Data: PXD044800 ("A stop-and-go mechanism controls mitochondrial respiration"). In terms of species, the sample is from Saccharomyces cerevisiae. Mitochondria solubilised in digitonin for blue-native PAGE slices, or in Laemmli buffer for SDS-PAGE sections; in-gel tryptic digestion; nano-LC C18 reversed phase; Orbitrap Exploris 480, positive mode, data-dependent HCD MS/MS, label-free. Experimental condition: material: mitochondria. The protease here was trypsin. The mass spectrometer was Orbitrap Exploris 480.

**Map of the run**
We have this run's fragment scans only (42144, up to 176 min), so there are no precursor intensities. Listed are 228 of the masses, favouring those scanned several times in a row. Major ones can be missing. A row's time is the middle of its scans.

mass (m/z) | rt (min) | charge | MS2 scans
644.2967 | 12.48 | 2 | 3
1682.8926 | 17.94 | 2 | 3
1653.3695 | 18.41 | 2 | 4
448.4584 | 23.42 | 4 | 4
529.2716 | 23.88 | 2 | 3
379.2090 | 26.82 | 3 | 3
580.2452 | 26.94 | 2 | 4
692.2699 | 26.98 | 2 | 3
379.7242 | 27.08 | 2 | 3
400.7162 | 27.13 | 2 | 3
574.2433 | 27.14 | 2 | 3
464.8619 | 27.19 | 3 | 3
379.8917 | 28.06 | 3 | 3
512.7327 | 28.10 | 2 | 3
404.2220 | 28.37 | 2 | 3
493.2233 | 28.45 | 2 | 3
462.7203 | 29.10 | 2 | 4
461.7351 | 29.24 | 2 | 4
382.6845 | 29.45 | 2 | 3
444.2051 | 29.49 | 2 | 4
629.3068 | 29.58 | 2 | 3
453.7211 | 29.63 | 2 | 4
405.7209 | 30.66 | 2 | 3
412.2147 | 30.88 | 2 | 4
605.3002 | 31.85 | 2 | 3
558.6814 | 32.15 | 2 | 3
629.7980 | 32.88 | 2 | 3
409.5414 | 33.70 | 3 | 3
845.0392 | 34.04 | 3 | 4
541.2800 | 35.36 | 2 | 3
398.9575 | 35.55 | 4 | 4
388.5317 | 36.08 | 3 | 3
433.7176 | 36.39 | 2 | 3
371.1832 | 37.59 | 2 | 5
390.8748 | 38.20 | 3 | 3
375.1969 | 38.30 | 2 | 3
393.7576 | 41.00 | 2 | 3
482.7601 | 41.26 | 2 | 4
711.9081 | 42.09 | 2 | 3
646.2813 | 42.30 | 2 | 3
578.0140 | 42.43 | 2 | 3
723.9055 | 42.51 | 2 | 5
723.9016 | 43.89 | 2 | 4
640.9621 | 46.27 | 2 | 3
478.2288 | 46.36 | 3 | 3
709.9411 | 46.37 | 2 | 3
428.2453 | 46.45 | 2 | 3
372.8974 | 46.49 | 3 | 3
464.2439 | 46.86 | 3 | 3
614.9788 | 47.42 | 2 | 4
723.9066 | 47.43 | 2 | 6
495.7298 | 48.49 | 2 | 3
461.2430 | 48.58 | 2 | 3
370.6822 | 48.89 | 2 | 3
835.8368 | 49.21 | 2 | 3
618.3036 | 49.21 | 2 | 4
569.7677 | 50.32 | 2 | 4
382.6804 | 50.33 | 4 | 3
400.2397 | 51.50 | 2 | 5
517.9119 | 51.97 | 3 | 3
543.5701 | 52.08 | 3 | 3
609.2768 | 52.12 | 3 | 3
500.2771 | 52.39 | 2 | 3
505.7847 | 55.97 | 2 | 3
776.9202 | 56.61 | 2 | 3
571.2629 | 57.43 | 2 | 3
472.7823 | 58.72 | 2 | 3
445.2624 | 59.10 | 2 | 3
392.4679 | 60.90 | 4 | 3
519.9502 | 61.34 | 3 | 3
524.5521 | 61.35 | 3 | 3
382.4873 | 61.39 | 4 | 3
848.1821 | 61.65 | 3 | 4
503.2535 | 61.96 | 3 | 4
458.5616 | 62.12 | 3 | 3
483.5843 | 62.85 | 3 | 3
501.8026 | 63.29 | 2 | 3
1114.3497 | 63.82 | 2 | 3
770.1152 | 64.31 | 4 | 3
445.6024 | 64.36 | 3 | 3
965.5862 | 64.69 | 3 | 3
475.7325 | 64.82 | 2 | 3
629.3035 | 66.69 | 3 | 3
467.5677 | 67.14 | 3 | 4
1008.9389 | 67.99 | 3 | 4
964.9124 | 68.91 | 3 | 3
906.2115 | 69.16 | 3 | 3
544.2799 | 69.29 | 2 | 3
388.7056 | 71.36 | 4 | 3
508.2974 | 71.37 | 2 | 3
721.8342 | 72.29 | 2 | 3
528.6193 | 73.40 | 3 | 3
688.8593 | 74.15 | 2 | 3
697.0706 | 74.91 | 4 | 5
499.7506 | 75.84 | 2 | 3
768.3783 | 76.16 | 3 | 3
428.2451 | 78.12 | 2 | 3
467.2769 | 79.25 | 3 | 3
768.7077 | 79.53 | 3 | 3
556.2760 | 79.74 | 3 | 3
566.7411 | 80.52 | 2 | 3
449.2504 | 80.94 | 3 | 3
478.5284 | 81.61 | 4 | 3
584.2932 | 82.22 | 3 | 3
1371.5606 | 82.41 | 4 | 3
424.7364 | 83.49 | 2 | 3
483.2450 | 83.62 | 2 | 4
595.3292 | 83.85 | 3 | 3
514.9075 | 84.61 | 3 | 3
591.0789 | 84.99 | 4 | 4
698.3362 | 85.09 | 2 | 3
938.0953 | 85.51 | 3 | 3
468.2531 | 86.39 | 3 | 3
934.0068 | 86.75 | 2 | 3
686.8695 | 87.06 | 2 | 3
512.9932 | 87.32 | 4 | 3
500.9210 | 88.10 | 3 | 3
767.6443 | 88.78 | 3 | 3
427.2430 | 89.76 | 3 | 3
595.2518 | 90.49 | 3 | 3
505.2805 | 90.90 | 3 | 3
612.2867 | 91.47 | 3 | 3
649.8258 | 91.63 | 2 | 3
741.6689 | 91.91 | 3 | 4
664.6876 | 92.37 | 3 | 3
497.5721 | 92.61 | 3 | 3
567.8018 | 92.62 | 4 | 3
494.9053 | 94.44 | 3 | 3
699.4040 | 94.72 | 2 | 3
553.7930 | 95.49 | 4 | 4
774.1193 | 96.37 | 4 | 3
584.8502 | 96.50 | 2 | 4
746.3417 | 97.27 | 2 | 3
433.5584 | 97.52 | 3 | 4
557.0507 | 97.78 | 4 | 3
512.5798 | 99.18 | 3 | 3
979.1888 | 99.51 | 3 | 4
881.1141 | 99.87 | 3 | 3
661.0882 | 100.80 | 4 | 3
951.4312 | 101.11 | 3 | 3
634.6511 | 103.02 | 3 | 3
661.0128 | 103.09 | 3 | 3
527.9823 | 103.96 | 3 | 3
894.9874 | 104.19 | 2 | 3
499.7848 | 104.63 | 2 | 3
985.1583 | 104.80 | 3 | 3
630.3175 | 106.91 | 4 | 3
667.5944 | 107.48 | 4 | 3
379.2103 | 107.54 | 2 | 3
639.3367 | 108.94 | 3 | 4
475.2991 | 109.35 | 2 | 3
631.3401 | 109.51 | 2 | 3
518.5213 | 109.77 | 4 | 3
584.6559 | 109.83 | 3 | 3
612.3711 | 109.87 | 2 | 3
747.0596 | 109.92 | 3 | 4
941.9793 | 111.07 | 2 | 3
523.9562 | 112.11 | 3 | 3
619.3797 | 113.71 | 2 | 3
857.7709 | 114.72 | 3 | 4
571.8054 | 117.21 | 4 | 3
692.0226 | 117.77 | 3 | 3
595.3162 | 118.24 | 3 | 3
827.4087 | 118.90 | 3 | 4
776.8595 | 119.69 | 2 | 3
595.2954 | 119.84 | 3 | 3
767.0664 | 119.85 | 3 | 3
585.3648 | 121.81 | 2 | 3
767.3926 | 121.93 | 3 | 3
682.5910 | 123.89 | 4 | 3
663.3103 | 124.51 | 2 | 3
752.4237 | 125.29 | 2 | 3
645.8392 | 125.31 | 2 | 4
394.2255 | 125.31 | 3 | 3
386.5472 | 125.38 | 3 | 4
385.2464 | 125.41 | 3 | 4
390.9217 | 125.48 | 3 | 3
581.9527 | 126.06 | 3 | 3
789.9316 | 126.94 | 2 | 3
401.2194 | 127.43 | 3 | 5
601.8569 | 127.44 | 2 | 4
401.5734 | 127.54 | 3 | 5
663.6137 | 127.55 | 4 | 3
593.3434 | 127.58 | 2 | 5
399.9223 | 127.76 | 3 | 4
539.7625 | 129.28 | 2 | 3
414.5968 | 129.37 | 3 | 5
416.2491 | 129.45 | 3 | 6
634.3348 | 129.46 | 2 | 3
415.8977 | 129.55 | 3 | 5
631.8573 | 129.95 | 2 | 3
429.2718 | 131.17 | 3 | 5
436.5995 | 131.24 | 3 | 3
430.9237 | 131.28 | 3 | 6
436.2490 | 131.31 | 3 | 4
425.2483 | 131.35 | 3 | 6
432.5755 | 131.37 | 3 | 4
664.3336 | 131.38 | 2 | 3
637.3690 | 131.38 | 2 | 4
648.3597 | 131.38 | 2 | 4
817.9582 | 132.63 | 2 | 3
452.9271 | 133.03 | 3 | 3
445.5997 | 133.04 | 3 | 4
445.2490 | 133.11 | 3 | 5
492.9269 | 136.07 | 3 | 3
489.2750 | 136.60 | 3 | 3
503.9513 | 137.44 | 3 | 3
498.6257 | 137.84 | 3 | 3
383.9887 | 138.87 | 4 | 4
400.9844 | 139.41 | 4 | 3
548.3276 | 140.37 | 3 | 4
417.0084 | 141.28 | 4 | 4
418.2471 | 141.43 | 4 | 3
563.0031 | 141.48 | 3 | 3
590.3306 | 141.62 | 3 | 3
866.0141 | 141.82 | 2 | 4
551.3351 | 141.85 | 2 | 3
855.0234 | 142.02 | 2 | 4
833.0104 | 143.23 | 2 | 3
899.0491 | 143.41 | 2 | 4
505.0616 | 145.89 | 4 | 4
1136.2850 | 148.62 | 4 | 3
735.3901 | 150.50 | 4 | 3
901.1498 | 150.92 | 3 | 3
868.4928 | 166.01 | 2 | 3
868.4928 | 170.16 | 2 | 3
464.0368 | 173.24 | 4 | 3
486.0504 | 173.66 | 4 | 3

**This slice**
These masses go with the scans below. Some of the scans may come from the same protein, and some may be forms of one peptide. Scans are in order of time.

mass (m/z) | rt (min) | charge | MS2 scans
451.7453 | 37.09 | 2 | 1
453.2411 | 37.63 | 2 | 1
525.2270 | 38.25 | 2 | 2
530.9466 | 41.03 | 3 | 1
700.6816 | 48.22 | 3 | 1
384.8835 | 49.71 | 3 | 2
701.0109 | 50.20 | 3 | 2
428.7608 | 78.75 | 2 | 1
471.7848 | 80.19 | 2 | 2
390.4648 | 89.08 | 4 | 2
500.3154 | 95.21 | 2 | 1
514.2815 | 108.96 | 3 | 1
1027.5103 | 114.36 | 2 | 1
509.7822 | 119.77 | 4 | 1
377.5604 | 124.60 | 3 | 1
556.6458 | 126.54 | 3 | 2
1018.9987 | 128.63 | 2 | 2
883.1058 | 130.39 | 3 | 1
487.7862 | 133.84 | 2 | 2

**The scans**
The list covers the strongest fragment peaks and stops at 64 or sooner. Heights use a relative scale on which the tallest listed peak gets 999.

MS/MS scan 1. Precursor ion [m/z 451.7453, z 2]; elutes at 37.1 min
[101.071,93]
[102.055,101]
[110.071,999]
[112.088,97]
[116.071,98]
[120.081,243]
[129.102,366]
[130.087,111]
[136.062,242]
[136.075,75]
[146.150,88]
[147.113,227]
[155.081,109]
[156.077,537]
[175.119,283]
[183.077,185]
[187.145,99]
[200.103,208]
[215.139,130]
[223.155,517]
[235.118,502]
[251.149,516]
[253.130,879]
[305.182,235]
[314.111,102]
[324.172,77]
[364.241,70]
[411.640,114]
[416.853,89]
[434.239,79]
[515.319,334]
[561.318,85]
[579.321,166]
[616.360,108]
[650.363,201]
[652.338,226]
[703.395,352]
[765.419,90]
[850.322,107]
Candidate: HLINTAPH, 99%
Source protein: Glycerol-3-phosphate dehydrogenase, mitochondrial (GUT2, P32191)
Fragment matches: y1 +H at 156.077; y2 +P at 253.130; y3 +A at 324.172; y6 +INT at 652.338; y7 +L at 765.419; b2 +HL at 251.149; b3 +I at 364.241; b5 +NT at 579.321; b6 +A at 650.363; y2-H2O at 235.118; b5-H2O at 561.318; a2 at 223.155; imm. H at 110.071

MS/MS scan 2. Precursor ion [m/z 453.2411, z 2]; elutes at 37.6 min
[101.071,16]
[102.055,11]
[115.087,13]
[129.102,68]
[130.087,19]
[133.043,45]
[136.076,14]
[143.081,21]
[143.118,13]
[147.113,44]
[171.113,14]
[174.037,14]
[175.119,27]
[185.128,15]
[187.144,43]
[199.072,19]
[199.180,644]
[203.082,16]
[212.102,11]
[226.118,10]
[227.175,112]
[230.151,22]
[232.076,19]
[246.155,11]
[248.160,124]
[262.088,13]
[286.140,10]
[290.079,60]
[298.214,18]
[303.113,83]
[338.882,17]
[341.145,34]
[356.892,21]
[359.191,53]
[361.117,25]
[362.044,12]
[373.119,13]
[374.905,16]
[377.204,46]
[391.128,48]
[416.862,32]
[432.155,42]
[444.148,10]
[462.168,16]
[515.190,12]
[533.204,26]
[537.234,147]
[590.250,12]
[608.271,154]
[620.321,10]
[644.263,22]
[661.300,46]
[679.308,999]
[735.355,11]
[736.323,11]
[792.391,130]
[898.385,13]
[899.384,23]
Candidate: LIAAC(cam)ETK, 99%
Source protein: Cytochrome oxidase assembly protein SHY1 (SHY1, P53266)
Fragment matches: y1 +K at 147.113; y2 +T at 248.160; y3 +E at 377.204; y4 +C(cam) at 537.234; y5 +A at 608.271; y6 +A at 679.308; y7 +I at 792.391; b2 +LI at 227.175; b3 +A at 298.214; y1-H2O at 129.102; y1-NH3 at 130.087; y2-H2O at 230.151; y3-H2O at 359.191; y6-H2O at 661.300; a2 at 199.180; internal-AA-CO at 115.087; internal-AA at 143.081; internal-IA at 185.128; internal-AC(cam) at 232.076; internal-C(cam)E at 290.079; internal-AAC(cam) at 303.113; internal-AC(cam)E at 361.117; internal-C(cam)ET-H2O at 373.119; internal-C(cam)ET at 391.128; internal-AAC(cam)E at 432.155; internal-AC(cam)ET at 462.168; imm. E at 102.055; imm. C(cam) at 133.043

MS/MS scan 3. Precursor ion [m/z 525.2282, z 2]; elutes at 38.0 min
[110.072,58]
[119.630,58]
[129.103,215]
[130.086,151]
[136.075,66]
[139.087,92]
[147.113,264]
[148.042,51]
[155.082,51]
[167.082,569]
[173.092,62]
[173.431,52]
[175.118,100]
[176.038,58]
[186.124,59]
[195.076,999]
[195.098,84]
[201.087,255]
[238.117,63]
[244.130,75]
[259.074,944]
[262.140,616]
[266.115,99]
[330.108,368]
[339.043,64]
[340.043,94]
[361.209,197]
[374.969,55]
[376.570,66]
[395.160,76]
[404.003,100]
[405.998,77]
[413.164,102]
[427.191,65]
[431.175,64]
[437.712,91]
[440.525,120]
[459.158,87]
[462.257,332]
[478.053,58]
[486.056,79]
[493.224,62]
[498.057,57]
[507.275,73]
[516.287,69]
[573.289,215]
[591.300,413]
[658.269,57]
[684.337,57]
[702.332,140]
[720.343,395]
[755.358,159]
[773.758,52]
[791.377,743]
Candidate: (pyro)-QM(ox)AEETVDK, 99%
Source protein: Glycerol-3-phosphate dehydrogenase, mitochondrial (GUT2, P32191)
Fragment matches: y1 +K at 147.113; y2 +D at 262.140; y3 +V at 361.209; y4 +T at 462.257; y5 +E at 591.300; y6 +E at 720.343; y7 +A at 791.377; b2 +(pyro)-QM(ox) at 259.074; b3 +A at 330.108; b4 +E at 459.158; y1-H2O at 129.103; y1-NH3 at 130.086; y2-H2O at 244.130; y5-H2O at 573.289; y6-H2O at 702.332; b2-CH4SO at 195.076; b3-CH4SO at 266.115; internal-AE-CO at 173.092; internal-AE at 201.087; internal-AEET at 431.175

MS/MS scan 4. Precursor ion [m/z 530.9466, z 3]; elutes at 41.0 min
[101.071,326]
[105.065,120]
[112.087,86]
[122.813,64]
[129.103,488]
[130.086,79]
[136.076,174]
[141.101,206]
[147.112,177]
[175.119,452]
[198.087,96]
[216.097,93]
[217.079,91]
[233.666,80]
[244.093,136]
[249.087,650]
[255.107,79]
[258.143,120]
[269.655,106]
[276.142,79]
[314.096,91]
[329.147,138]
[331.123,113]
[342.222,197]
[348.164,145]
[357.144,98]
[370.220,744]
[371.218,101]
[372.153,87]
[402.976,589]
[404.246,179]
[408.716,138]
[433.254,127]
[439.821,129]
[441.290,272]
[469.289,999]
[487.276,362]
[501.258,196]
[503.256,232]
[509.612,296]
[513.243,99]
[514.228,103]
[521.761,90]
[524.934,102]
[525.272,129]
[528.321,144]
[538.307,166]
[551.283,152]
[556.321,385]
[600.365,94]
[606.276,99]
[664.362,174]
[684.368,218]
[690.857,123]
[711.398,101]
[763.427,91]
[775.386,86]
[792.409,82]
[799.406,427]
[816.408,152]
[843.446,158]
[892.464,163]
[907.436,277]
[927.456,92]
Candidate: RGGVVSQDQLM(ox)KEK, 99%
Source protein: Cytochrome oxidase assembly protein SHY1 (SHY1, P53266)
Fragment matches: y1 +K at 147.112; y3 +KE at 404.246; y4 +M(ox) at 551.283; y4++ at 276.142; y5 +L at 664.362; b4 at 370.220; b5 +V at 469.289; b6 +S at 556.321; b7 +Q at 684.368; b8 +D at 799.406; b9 +Q at 927.456; y1-H2O at 129.103; y1-NH3 at 130.086; y2-H2O at 258.143; y5-CH4SO at 600.365; y6-NH3 at 775.386; b6-H2O at 538.307; b6-H2O++ at 269.655; a4 at 342.222; a5 at 441.290; a6 at 528.321; precursor-CH4SO+++ at 509.612; precursor-H2O+++ at 524.934; precursor-NH3+++ at 525.272; internal-SQD at 331.123; imm. Q at 101.071; imm. R-NH3 at 112.087

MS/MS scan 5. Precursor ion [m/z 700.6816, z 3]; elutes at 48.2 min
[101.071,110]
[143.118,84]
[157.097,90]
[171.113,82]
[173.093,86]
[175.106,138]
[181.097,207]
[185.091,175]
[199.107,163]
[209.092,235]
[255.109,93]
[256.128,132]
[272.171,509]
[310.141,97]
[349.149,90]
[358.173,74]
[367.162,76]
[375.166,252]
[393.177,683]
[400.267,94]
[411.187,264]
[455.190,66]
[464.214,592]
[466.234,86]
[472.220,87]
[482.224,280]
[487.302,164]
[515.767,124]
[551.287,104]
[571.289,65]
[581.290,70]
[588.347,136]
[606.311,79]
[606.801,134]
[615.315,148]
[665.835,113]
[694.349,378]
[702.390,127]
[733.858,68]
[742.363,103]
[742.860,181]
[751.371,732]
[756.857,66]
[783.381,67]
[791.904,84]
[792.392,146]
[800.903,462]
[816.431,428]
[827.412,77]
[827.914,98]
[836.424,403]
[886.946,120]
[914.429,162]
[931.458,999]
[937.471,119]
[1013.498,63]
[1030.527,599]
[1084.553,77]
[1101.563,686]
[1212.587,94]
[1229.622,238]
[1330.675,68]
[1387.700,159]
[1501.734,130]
Candidate: EPTTAVNGTQAVDNNTSKPR, 99%
Source protein: Cytochrome oxidase assembly protein SHY1 (SHY1, P53266)
Fragment matches: y2 +PR at 272.171; y3 +K at 400.267; y4 +S at 487.302; y5 +T at 588.347; y6 +N at 702.390; y7 +N at 816.431; y8 +D at 931.458; y8++ at 466.234; y9 +V at 1030.527; y9++ at 515.767; y10 +A at 1101.563; y10++ at 551.287; y11 +Q at 1229.622; y11++ at 615.315; y12 +T at 1330.675; y12++ at 665.835; y13 +G at 1387.700; y13++ at 694.349; y14 +N at 1501.734; y14++ at 751.371; y15++ +V at 800.903; y16++ +A at 836.424; y17++ +T at 886.946; y18++ +T at 937.471; y8-NH3 at 914.429; y9-NH3 at 1013.498; y11-NH3 at 1212.587; y11-H2O++ at 606.311; y11-NH3++ at 606.801; y14-H2O++ at 742.363; y14-NH3++ at 742.860; y15-H2O++ at 791.904; y15-NH3++ at 792.392; y16-H2O++ at 827.412; y16-NH3++ at 827.914; b2-H2O at 209.092; b3-H2O at 310.141; b4-H2O at 411.187; b5-H2O at 482.224; b6-H2O at 581.290; a2 at 199.107; internal-AV-CO at 143.118; internal-AV at 171.113; internal-TA at 173.093; internal-GTQA at 358.173; imm. Q at 101.071

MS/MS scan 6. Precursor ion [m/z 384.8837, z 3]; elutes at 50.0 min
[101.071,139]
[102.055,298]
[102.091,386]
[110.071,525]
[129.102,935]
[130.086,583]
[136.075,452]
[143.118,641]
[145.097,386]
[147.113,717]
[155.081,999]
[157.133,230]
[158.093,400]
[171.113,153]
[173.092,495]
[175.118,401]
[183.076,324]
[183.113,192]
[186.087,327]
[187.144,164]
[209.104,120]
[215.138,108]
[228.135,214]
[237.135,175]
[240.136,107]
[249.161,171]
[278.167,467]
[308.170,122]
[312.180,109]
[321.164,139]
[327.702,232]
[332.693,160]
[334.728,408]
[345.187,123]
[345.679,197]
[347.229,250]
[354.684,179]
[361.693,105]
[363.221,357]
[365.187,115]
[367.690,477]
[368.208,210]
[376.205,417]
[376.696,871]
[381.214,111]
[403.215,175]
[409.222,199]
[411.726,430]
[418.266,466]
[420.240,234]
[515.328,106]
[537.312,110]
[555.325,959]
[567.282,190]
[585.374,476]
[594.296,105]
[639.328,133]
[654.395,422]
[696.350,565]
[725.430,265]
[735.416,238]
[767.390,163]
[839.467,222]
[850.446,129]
Candidate: EALNAVHATVK, 99%
Source protein: Glycerol-3-phosphate dehydrogenase, mitochondrial (GUT2, P32191)
Fragment matches: y1 +K at 147.113; y3 +TV at 347.229; y4 +A at 418.266; y5 +H at 555.325; y5++ at 278.167; y6 +V at 654.395; y6++ at 327.702; y7 +A at 725.430; y7++ at 363.221; y8 +N at 839.467; y8++ at 420.240; y1-H2O at 129.102; y1-NH3 at 130.086; y5-H2O at 537.312; y8-NH3++ at 411.726; b2-H2O at 183.076; a1 at 102.055; a2 at 173.092; internal-AVH at 308.170; internal-VHAT at 409.222; imm. H at 110.071

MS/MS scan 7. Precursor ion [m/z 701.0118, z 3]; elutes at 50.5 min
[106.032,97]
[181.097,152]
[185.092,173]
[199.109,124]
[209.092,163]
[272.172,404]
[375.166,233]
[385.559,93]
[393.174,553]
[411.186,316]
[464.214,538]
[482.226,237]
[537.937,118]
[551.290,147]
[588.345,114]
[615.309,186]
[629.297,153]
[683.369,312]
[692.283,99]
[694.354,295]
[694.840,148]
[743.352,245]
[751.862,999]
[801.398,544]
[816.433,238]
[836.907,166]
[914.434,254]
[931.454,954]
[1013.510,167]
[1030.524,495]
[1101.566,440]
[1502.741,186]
Against scan 5, this peptide measures about 0.99 Da heavier. The peaks in common include that scan's y5, y7, y8, y9, y10, y10++, y11++ and y13++. Moved by the same mass, divided by the ion's charge: that scan's y14 to 1502.741, y14++ to 751.862, y15++ to 801.398, y16++ to 836.907.
Candidate: EPTTAVN(deam)GTQAVDNNTSKPR, 90%
Source protein: Cytochrome oxidase assembly protein SHY1 (SHY1, P53266)
Fragment matches: y2 +PR at 272.172; y5 +TSK at 588.345; y7 +NN at 816.433; y8 +D at 931.454; y9 +V at 1030.524; y10 +A at 1101.566; y10++ at 551.290; y11++ +Q at 615.309; y13++ +GT at 694.354; y14 +N(deam) at 1502.741; y14++ at 751.862; y15++ +V at 801.398; y16++ +A at 836.907; y8-NH3 at 914.434; y9-NH3 at 1013.510; y14-NH3++ at 743.352; b2-H2O at 209.092; b4-H2O at 411.186; b5-H2O at 482.226; a2 at 199.109

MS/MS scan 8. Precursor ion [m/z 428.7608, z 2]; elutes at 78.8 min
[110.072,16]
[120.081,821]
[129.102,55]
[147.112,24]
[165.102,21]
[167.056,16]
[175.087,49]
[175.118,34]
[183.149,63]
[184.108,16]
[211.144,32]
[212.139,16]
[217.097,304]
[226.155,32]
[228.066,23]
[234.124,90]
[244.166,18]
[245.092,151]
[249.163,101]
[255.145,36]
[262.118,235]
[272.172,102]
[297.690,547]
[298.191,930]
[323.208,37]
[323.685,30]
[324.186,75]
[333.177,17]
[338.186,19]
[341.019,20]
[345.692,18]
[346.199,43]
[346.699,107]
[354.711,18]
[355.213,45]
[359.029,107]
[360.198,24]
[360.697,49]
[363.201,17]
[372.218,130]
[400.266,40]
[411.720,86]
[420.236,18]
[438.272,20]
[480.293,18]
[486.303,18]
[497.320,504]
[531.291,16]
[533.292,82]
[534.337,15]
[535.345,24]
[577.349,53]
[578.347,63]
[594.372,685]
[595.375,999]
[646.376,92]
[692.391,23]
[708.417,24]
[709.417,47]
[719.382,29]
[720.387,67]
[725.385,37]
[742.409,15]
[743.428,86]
Candidate: LPLSLADK, 98%
Source protein: Glycerol-3-phosphate dehydrogenase, mitochondrial (GUT2, P32191)
Fragment matches: y1 +K at 147.112; y3 +AD at 333.177; y5 +SL at 533.292; y6 +L at 646.376; y7 +P at 743.428; y7++ at 372.218; b2 +LP at 211.144; b6 at 595.375; y1-H2O at 129.102; b7-H2O at 692.391; a2 at 183.149

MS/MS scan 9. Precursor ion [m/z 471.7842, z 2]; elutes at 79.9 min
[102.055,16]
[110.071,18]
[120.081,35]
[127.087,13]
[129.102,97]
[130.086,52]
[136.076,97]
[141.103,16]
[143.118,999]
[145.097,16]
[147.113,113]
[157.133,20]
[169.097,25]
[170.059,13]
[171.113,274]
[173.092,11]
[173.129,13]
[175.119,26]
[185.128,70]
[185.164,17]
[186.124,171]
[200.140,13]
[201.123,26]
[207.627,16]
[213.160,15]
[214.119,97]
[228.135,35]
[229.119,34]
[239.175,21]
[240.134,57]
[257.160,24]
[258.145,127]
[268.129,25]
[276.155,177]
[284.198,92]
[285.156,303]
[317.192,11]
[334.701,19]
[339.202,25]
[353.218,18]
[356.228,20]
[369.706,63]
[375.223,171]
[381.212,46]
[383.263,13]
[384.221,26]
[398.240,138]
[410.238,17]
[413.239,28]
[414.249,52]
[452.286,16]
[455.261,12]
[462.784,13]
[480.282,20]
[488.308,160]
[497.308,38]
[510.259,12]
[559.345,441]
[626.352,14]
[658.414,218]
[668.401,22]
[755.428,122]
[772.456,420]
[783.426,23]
Candidate: GLNVALVEK, 99%
Source protein: Glycerol-3-phosphate dehydrogenase, mitochondrial (GUT2, P32191)
Fragment matches: y1 +K at 147.113; y2 +E at 276.155; y3 +V at 375.223; y4 +L at 488.308; y5 +A at 559.345; y6 +V at 658.414; y7 +N at 772.456; b2 +GL at 171.113; b3 +N at 285.156; b4 +V at 384.221; b5 +A at 455.261; y1-H2O at 129.102; y1-NH3 at 130.086; y2-H2O at 258.145; y7-NH3 at 755.428; b3-NH3 at 268.129; a2 at 143.118; a3 at 257.160; a4 at 356.228; precursor-H2O++ at 462.784; internal-AL-CO at 157.133; internal-AL at 185.128; internal-LV-CO at 185.164; internal-NV-CO at 186.124; internal-LN-CO at 200.140; internal-VE-CO at 201.123; internal-LV at 213.160; internal-NV at 214.119; internal-LN at 228.135; internal-VE at 229.119; internal-VAL at 284.198; internal-VALV at 383.263; internal-LNVA at 398.240; internal-ALVE at 413.239; imm. E at 102.055

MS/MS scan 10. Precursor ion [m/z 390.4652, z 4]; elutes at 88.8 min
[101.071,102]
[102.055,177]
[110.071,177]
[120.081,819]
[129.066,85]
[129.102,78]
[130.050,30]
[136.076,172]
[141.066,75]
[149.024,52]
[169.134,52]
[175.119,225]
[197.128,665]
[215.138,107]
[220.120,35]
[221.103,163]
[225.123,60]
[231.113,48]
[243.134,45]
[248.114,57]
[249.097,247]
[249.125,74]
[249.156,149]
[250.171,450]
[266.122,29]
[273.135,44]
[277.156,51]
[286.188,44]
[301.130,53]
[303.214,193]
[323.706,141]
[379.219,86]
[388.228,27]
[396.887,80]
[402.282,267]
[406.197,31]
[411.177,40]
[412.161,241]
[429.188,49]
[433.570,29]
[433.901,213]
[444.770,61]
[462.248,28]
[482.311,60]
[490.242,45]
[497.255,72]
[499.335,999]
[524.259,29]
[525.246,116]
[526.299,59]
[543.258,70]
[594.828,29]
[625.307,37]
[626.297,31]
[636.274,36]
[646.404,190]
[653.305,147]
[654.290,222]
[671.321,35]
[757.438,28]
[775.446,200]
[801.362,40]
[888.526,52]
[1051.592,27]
Candidate: ELQHYIEFPVKR, 99%
Source protein: Glycerol-3-phosphate dehydrogenase, mitochondrial (GUT2, P32191)
Fragment matches: y1 +R at 175.119; y2 +K at 303.214; y3 +V at 402.282; y4 +P at 499.335; y4++ at 250.171; y5 +F at 646.404; y5++ at 323.706; y6 +E at 775.446; y6++ at 388.228; y7 +I at 888.526; y7++ at 444.770; y8 +Y at 1051.592; y8++ at 526.299; y9++ +H at 594.828; y9+++ at 396.887; b2 +EL at 243.134; b5 +QHY at 671.321; b11+++ at 462.248; y2-NH3 at 286.188; y4-NH3 at 482.311; y6-H2O at 757.438; y6-H2O++ at 379.219; b2-H2O at 225.123; b4-H2O at 490.242; b5-H2O at 653.305; b5-NH3 at 654.290; a1 at 102.055; a2 at 215.138; internal-PV-CO at 169.134; internal-PV at 197.128; internal-QH at 266.122; internal-HY-CO at 273.135; internal-YI at 277.156; internal-HY at 301.130; internal-YIE at 406.197; internal-QHY at 429.188; internal-HYIE at 543.258; imm. Q at 101.071; imm. H at 110.071; imm. F at 120.081; imm. Y at 136.076

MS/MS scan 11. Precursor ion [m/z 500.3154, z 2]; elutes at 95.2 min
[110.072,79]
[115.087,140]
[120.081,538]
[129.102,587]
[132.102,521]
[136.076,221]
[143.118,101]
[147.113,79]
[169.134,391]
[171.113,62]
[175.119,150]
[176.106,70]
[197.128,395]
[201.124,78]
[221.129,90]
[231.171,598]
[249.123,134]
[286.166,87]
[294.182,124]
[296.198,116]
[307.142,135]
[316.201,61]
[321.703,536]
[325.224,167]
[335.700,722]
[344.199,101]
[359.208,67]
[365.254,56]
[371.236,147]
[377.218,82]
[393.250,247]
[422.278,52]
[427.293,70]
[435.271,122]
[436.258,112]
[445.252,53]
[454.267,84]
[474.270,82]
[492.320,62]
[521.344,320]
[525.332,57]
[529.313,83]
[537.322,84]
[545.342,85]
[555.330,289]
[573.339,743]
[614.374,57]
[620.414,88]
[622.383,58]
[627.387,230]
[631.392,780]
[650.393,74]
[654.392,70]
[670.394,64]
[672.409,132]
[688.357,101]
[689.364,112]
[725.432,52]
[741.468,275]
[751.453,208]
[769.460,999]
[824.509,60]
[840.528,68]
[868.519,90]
Candidate: FTKPVPVVL, 99%
Source protein: TMEM14 protein homolog YJR085C (YJR085C, P47131)
Fragment matches: y1 +L at 132.102; y2 +V at 231.171; y4 +PV at 427.293; b2 +FT at 249.123; b3 +K at 377.218; b4 +P at 474.270; b5 +V at 573.339; b6 +P at 670.394; b6++ at 335.700; b7 +V at 769.460; b3-H2O at 359.208; b5-H2O at 555.330; b7-H2O at 751.453; a2 at 221.129; a5 at 545.342; a7 at 741.468; internal-PV-CO at 169.134; internal-PV at 197.128; internal-PVP at 294.182; internal-VPV at 296.198; internal-KPV at 325.224; internal-PVPV at 393.250; internal-KPVP at 422.278; internal-PVPVV at 492.320; imm. F at 120.081

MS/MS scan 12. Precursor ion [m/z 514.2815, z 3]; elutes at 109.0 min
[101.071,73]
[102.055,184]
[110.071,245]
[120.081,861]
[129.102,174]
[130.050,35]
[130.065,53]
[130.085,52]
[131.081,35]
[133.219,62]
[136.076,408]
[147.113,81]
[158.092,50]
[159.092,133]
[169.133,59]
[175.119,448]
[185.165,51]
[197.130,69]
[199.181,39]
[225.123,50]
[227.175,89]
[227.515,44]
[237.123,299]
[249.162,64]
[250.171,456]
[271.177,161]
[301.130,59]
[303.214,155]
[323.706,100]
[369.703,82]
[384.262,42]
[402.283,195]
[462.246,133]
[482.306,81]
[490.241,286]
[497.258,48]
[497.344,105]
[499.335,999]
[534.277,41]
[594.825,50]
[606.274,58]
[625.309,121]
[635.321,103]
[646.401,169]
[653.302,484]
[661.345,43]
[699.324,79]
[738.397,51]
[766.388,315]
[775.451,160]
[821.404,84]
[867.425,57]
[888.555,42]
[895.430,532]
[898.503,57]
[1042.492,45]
Compared with scan 10, this peptide measures about 18.01 Da lighter. Recurring here: scan 10's y2, y3, y4, y4++, y5, y5++, y6 and y9++. Moved by the same mass: scan 10's b2 to 225.123, b5 to 653.302.
Candidate: (pyro)-ELQHYIEFPVKR, 75% or another sequence or form, 25%
Source protein: Glycerol-3-phosphate dehydrogenase, mitochondrial (GUT2, P32191), if the peptide is right
Fragment matches: y1 +R at 175.119; y2 +K at 303.214; y3 +V at 402.283; y4 +P at 499.335; y4++ at 250.171; y5 +F at 646.401; y5++ at 323.706; y6 +E at 775.451; y9++ +HYI at 594.825; b2 +(pyro)-EL at 225.123; b4 +QH at 490.241; b5 +Y at 653.302; b6 +I at 766.388; b7 +E at 895.430; b8 +F at 1042.492; y1-NH3 at 158.092; y4-NH3 at 482.306; a2 at 197.130; a4 at 462.246; a5 at 625.309; a6 at 738.397; internal-HY at 301.130; imm. Q at 101.071; imm. E at 102.055; imm. H at 110.071; imm. F at 120.081; imm. Y at 136.076

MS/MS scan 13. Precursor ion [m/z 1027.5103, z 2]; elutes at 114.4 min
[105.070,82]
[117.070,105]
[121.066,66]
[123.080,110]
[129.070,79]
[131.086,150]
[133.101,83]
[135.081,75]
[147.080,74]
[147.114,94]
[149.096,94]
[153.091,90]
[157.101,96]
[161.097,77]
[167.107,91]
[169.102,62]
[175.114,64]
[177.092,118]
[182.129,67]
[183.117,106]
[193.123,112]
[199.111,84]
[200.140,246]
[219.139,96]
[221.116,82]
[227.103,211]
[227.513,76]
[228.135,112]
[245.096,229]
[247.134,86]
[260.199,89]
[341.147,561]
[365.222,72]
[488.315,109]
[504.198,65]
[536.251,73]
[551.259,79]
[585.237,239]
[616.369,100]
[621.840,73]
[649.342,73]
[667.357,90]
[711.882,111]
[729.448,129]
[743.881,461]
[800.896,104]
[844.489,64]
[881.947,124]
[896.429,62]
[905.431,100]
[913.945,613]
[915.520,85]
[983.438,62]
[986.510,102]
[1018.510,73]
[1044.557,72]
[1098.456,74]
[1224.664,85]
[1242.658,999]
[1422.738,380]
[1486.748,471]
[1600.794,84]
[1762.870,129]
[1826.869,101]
Candidate: QVPENPM(ox)PTEADIQDILK, 98%
Source protein: Glycerol-3-phosphate dehydrogenase, mitochondrial (GUT2, P32191)
Fragment matches: y1 +K at 147.114; y2 +L at 260.199; y4 +DI at 488.315; y5 +Q at 616.369; y6 +I at 729.448; y7 +D at 844.489; y8 +A at 915.520; y9 +E at 1044.557; y11 +PT at 1242.658; y11++ at 621.840; y13 +PM(ox) at 1486.748; y13++ at 743.881; y14 +N at 1600.794; y14++ at 800.896; y16 +PE at 1826.869; y16++ at 913.945; b2 +QV at 228.135; y11-H2O at 1224.664; y13-CH4SO++ at 711.882; y16-CH4SO++ at 881.947; y16-NH3++ at 905.431; a2 at 200.140; precursor-H2O++ at 1018.510; internal-PE at 227.103; internal-PM(ox) at 245.096; internal-PEN at 341.147; internal-PENPM(ox) at 585.237

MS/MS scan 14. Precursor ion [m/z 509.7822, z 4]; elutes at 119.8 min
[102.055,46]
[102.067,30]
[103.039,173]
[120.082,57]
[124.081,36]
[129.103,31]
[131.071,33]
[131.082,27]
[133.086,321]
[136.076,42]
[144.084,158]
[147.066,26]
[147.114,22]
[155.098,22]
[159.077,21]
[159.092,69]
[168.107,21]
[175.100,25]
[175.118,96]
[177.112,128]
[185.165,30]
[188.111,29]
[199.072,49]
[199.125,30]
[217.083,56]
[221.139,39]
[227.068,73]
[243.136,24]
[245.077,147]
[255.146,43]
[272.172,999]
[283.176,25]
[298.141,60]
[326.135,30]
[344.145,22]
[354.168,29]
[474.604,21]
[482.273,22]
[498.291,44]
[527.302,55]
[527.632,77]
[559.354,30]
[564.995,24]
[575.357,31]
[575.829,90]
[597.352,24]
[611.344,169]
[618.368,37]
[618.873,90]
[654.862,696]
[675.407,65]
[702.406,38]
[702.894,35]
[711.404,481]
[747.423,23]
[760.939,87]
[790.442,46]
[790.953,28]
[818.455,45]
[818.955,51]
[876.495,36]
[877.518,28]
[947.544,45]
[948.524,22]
Candidate: EDVLSAWAGVRPLVRDPR, 95%
Source protein: Glycerol-3-phosphate dehydrogenase, mitochondrial (GUT2, P32191)
Fragment matches: y1 +R at 175.118; y2 +P at 272.172; y11++ at 618.368; y12++ +W at 711.404; y12+++ at 474.604; y13+++ +A at 498.291; y14++ +S at 790.442; y14+++ at 527.302; y15+++ +L at 564.995; b2 +ED at 245.077; b3 +V at 344.145; b14++ at 747.423; y2-NH3 at 255.146; y12-H2O++ at 702.406; y12-NH3++ at 702.894; b2-H2O at 227.068; b3-H2O at 326.135; a1 at 102.055; a2 at 217.083; internal-SA-CO at 131.082; internal-SA at 159.077; imm. W at 159.092; y14+++ 13C at 527.632

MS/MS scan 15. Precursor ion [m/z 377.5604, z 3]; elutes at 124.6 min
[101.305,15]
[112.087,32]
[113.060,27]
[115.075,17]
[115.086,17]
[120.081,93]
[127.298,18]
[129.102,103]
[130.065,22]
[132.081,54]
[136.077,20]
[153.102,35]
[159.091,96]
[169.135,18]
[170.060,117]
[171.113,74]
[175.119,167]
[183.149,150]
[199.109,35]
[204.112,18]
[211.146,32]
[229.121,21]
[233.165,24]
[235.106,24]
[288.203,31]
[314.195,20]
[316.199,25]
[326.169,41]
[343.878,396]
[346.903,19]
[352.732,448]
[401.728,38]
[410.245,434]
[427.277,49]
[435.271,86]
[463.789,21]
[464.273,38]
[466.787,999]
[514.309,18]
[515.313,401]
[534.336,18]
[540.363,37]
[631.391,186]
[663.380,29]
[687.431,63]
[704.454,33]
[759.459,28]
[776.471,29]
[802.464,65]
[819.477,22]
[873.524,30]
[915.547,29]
Candidate: TPLDFLLRR, 99%
Source protein: Glycerol-3-phosphate dehydrogenase, mitochondrial (GUT2, P32191)
Fragment matches: y1 +R at 175.119; y5 at 704.454; y5++ at 352.732; y6 +D at 819.477; y6++ at 410.245; y7++ +L at 466.787; y8++ +P at 515.313; y8+++ at 343.878; b2 +TP at 199.109; y2-NH3 at 314.195; y3-NH3 at 427.277; y4-NH3 at 540.363; y5-NH3 at 687.431; y6-NH3 at 802.464; y6-NH3++ at 401.728; y7-NH3 at 915.547; a2 at 171.113; internal-PL-CO at 183.149; internal-PL at 211.146; internal-PLD at 326.169; imm. R-NH3 at 112.087; imm. F at 120.081

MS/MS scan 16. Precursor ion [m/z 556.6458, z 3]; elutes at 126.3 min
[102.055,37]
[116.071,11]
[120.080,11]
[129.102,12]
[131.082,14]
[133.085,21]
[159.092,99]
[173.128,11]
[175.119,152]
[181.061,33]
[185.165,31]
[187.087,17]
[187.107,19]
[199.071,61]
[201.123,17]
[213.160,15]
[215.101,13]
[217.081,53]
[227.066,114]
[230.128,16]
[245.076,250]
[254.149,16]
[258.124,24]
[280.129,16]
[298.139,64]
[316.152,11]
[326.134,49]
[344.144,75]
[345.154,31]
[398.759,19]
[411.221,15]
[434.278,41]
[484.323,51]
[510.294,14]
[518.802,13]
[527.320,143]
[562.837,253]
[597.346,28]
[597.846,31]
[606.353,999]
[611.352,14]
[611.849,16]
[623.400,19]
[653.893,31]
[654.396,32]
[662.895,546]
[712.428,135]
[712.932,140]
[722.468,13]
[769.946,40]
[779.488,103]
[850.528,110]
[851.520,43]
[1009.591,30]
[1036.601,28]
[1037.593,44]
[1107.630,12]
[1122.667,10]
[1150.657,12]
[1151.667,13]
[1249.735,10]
Against scan 14, this peptide measures about 368.18 Da lighter. Recurring here: that scan's b2, b3 and y1. Shifted by that mass, divided by the ion's charge: scan 14's y11++ to 434.278 (y8++ here), y12++ to 527.320 (y9++ here), y14++ to 606.353 (y11++ here).
Candidate: EDVLSAWAGVRPLVR, 99%
Source protein: Glycerol-3-phosphate dehydrogenase, mitochondrial (GUT2, P32191)
Fragment matches: y1 +R at 175.119; y4 +PLV at 484.323; y7++ +GVR at 398.759; y8++ +A at 434.278; y9++ +W at 527.320; y10++ +A at 562.837; y11++ +S at 606.353; y12++ +L at 662.895; y13++ +V at 712.428; y14++ +D at 769.946; b2 +ED at 245.076; b3 +V at 344.144; y5-NH3 at 623.400; y6-NH3 at 722.468; y7-NH3 at 779.488; y8-NH3 at 850.528; y9-NH3 at 1036.601; y9-NH3++ at 518.802; y10-NH3 at 1107.630; y11-H2O++ at 597.346; y11-NH3++ at 597.846; y12-H2O++ at 653.893; b2-H2O at 227.066; b3-H2O at 326.134; a1 at 102.055; a2 at 217.081; a3 at 316.152; internal-LS-CO at 173.128; internal-VL-CO at 185.165; internal-DV-CO at 187.107; internal-LS at 201.123; internal-VL at 213.160; internal-DV at 215.101; internal-AW-CO at 230.128; internal-AW at 258.124; internal-SAW at 345.154; imm. W at 159.092; y12-H2O++ 13C at 654.396; y13++ 13C at 712.932

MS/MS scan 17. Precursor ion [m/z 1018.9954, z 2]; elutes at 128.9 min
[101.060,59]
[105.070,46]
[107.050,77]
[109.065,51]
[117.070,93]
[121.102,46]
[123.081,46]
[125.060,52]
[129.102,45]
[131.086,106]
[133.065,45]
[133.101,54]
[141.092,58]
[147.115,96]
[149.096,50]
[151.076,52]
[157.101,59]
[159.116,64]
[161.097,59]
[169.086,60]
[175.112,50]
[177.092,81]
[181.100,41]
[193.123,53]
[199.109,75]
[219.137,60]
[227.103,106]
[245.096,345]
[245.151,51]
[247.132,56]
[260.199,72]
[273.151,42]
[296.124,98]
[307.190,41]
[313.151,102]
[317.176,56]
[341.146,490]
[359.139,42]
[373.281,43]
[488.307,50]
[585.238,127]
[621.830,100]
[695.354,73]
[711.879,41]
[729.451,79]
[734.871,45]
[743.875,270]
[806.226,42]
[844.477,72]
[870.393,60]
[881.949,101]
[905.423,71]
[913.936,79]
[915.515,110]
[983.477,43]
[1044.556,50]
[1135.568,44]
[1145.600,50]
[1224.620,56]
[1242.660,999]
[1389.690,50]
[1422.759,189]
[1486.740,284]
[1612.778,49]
Compared with scan 13, this peptide measures about 17.03 Da lighter. The peaks in common include scan 13's y7, y8, y9, y11, y11++, y13, y13++ and y16++.
Candidate: (pyro)-QVPENPM(ox)PTEADIQDILK, 99%
Source protein: Glycerol-3-phosphate dehydrogenase, mitochondrial (GUT2, P32191)
Fragment matches: y1 +K at 147.115; y2 +L at 260.199; y3 +I at 373.281; y4 +D at 488.307; y6 +IQ at 729.451; y7 +D at 844.477; y8 +A at 915.515; y9 +E at 1044.556; y10 +T at 1145.600; y11 +P at 1242.660; y11++ at 621.830; y12 +M(ox) at 1389.690; y12++ at 695.354; y13 +P at 1486.740; y13++ at 743.875; y16++ +PEN at 913.936; y1-H2O at 129.102; y13-CH4SO++ at 711.879; y13-H2O++ at 734.871; y16-CH4SO++ at 881.949; y16-NH3++ at 905.423; internal-PT at 199.109; internal-PE at 227.103; internal-PM(ox) at 245.096; internal-PEN at 341.146; internal-NPM(ox) at 359.139; internal-PENPM(ox) at 585.238

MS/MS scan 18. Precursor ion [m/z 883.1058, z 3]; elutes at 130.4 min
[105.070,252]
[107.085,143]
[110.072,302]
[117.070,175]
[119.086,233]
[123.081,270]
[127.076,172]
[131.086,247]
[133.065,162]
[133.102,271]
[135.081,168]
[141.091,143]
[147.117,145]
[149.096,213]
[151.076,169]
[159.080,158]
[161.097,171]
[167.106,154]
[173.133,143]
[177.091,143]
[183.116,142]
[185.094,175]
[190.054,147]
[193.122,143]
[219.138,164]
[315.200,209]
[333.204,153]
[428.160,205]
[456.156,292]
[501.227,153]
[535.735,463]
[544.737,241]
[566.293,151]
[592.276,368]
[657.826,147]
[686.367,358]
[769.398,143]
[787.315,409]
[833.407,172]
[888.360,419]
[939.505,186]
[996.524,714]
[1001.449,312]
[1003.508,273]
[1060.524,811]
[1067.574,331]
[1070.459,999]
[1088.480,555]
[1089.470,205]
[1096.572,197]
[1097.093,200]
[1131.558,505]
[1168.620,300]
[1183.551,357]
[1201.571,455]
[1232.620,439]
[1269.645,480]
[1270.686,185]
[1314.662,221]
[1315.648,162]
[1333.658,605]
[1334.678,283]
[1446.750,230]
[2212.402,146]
Candidate: (ac)-M(ox)EHPAYTLSLLTTAGGLM(ox)GYYRK, 90%
Source protein: TMEM14 protein homolog YJR085C (YJR085C, P47131)
Fragment matches: y5 at 686.367; y6 +M(ox) at 833.407; y8 +GL at 1003.508; y9 +G at 1060.524; y10 +A at 1131.558; y10++ at 566.293; y11 +T at 1232.620; y12 +T at 1333.658; y13 +L at 1446.750; y20++ at 1096.572; b1 +(ac)-M(ox) at 190.054; b3 +EH at 456.156; b6 +PAY at 787.315; b7 +T at 888.360; b8 +L at 1001.449; b8++ at 501.227; b9 +S at 1088.480; b9++ at 544.737; b10 +L at 1201.571; b11 +L at 1314.662; b11++ at 657.826; y8-CH4SO at 939.505; y10-CH4SO at 1067.574; y11-CH4SO at 1168.620; y12-H2O at 1315.648; b9-H2O at 1070.459; b9-H2O++ at 535.735; b10-H2O at 1183.551; b10-H2O++ at 592.276; a3 at 428.160; imm. H at 110.072

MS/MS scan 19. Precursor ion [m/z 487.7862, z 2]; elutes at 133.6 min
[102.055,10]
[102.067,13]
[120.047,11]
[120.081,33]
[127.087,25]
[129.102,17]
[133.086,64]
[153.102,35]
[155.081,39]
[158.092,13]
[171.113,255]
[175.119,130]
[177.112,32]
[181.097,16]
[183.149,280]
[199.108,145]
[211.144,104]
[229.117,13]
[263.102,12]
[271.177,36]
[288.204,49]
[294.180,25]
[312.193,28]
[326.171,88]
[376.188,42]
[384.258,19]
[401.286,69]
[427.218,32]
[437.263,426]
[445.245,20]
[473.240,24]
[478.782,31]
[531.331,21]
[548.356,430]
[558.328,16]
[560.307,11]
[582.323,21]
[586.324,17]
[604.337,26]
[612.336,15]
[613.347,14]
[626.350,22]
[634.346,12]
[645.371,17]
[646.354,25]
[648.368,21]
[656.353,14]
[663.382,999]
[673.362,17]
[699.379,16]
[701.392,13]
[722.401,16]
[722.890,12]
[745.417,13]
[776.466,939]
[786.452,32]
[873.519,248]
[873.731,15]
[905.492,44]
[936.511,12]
Compared with scan 15, this peptide measures about 156.10 Da lighter. Shared peaks include that scan's b2 and y1. Moved by the same mass, divided by the ion's charge: that scan's y5 to 548.356 (y4 here), y6 to 663.382 (y5 here), y8++ to 437.263 (y7++ here).
Candidate: TPLDFLLR, 99%
Source protein: Glycerol-3-phosphate dehydrogenase, mitochondrial (GUT2, P32191)
Fragment matches: y1 +R at 175.119; y2 +L at 288.204; y3 +L at 401.286; y4 +F at 548.356; y5 +D at 663.382; y6 +L at 776.466; y7 +P at 873.519; y7++ at 437.263; b2 +TP at 199.108; b3 +L at 312.193; b4 +D at 427.218; y1-NH3 at 158.092; y2-NH3 at 271.177; y3-NH3 at 384.258; y4-NH3 at 531.331; y5-H2O at 645.371; y5-NH3 at 646.354; b2-H2O at 181.097; b3-H2O at 294.180; a2 at 171.113; precursor-H2O++ at 478.782; internal-PL-CO at 183.149; internal-PL at 211.144; internal-LD at 229.117; internal-DF at 263.102; internal-PLD at 326.171; internal-LDF at 376.188; internal-PLDF at 473.240; internal-PLDFL at 586.324; imm. F at 120.081

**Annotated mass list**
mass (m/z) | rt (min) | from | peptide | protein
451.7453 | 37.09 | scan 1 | HLINTAPH | GUT2
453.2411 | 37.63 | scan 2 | LIAAC(cam)ETK | SHY1
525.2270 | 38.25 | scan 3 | (pyro)-QM(ox)AEETVDK | GUT2
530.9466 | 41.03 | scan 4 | RGGVVSQDQLM(ox)KEK | SHY1
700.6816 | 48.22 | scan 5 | EPTTAVNGTQAVDNNTSKPR | SHY1
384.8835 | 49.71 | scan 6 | EALNAVHATVK | GUT2
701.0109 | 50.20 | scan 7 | EPTTAVN(deam)GTQAVDNNTSKPR | SHY1
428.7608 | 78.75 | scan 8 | LPLSLADK | GUT2
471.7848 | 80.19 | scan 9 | GLNVALVEK | GUT2
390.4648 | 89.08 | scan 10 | ELQHYIEFPVKR | GUT2
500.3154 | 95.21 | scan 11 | FTKPVPVVL | YJR085C
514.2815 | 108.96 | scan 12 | (pyro)-ELQHYIEFPVKR (uncertain) | GUT2, if the peptide is right
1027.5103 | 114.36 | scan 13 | QVPENPM(ox)PTEADIQDILK | GUT2
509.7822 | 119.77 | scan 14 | EDVLSAWAGVRPLVRDPR | GUT2
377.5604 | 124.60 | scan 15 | TPLDFLLRR | GUT2
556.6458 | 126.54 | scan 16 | EDVLSAWAGVRPLVR | GUT2
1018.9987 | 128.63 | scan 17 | (pyro)-QVPENPM(ox)PTEADIQDILK | GUT2
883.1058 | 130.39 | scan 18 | (ac)-M(ox)EHPAYTLSLLTTAGGLM(ox)GYYRK | YJR085C
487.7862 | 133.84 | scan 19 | TPLDFLLR | GUT2

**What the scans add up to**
- Scans 1, 3, 6, 8, 9, 10, 13, 14, 15, 16, 17 and 19: 11 peptides of Glycerol-3-phosphate dehydrogenase, mitochondrial (GUT2, P32191). These scans cover residues 90-98, 144-151, 379-426, 467-475, 546-553, 592-600 and 610-620 of its 649 residues. Scan 12 may belong here too.
- Scans 2, 4, 5 and 7: 3 peptides of Cytochrome oxidase assembly protein SHY1 (SHY1, P53266). These scans cover residues 101-108, 285-304 and 368-381 of its 389 residues.
- Scans 11 and 18: 2 peptides of TMEM14 protein homolog YJR085C (YJR085C, P47131). These scans cover residues 1-23 and 77-85 of its 105 residues.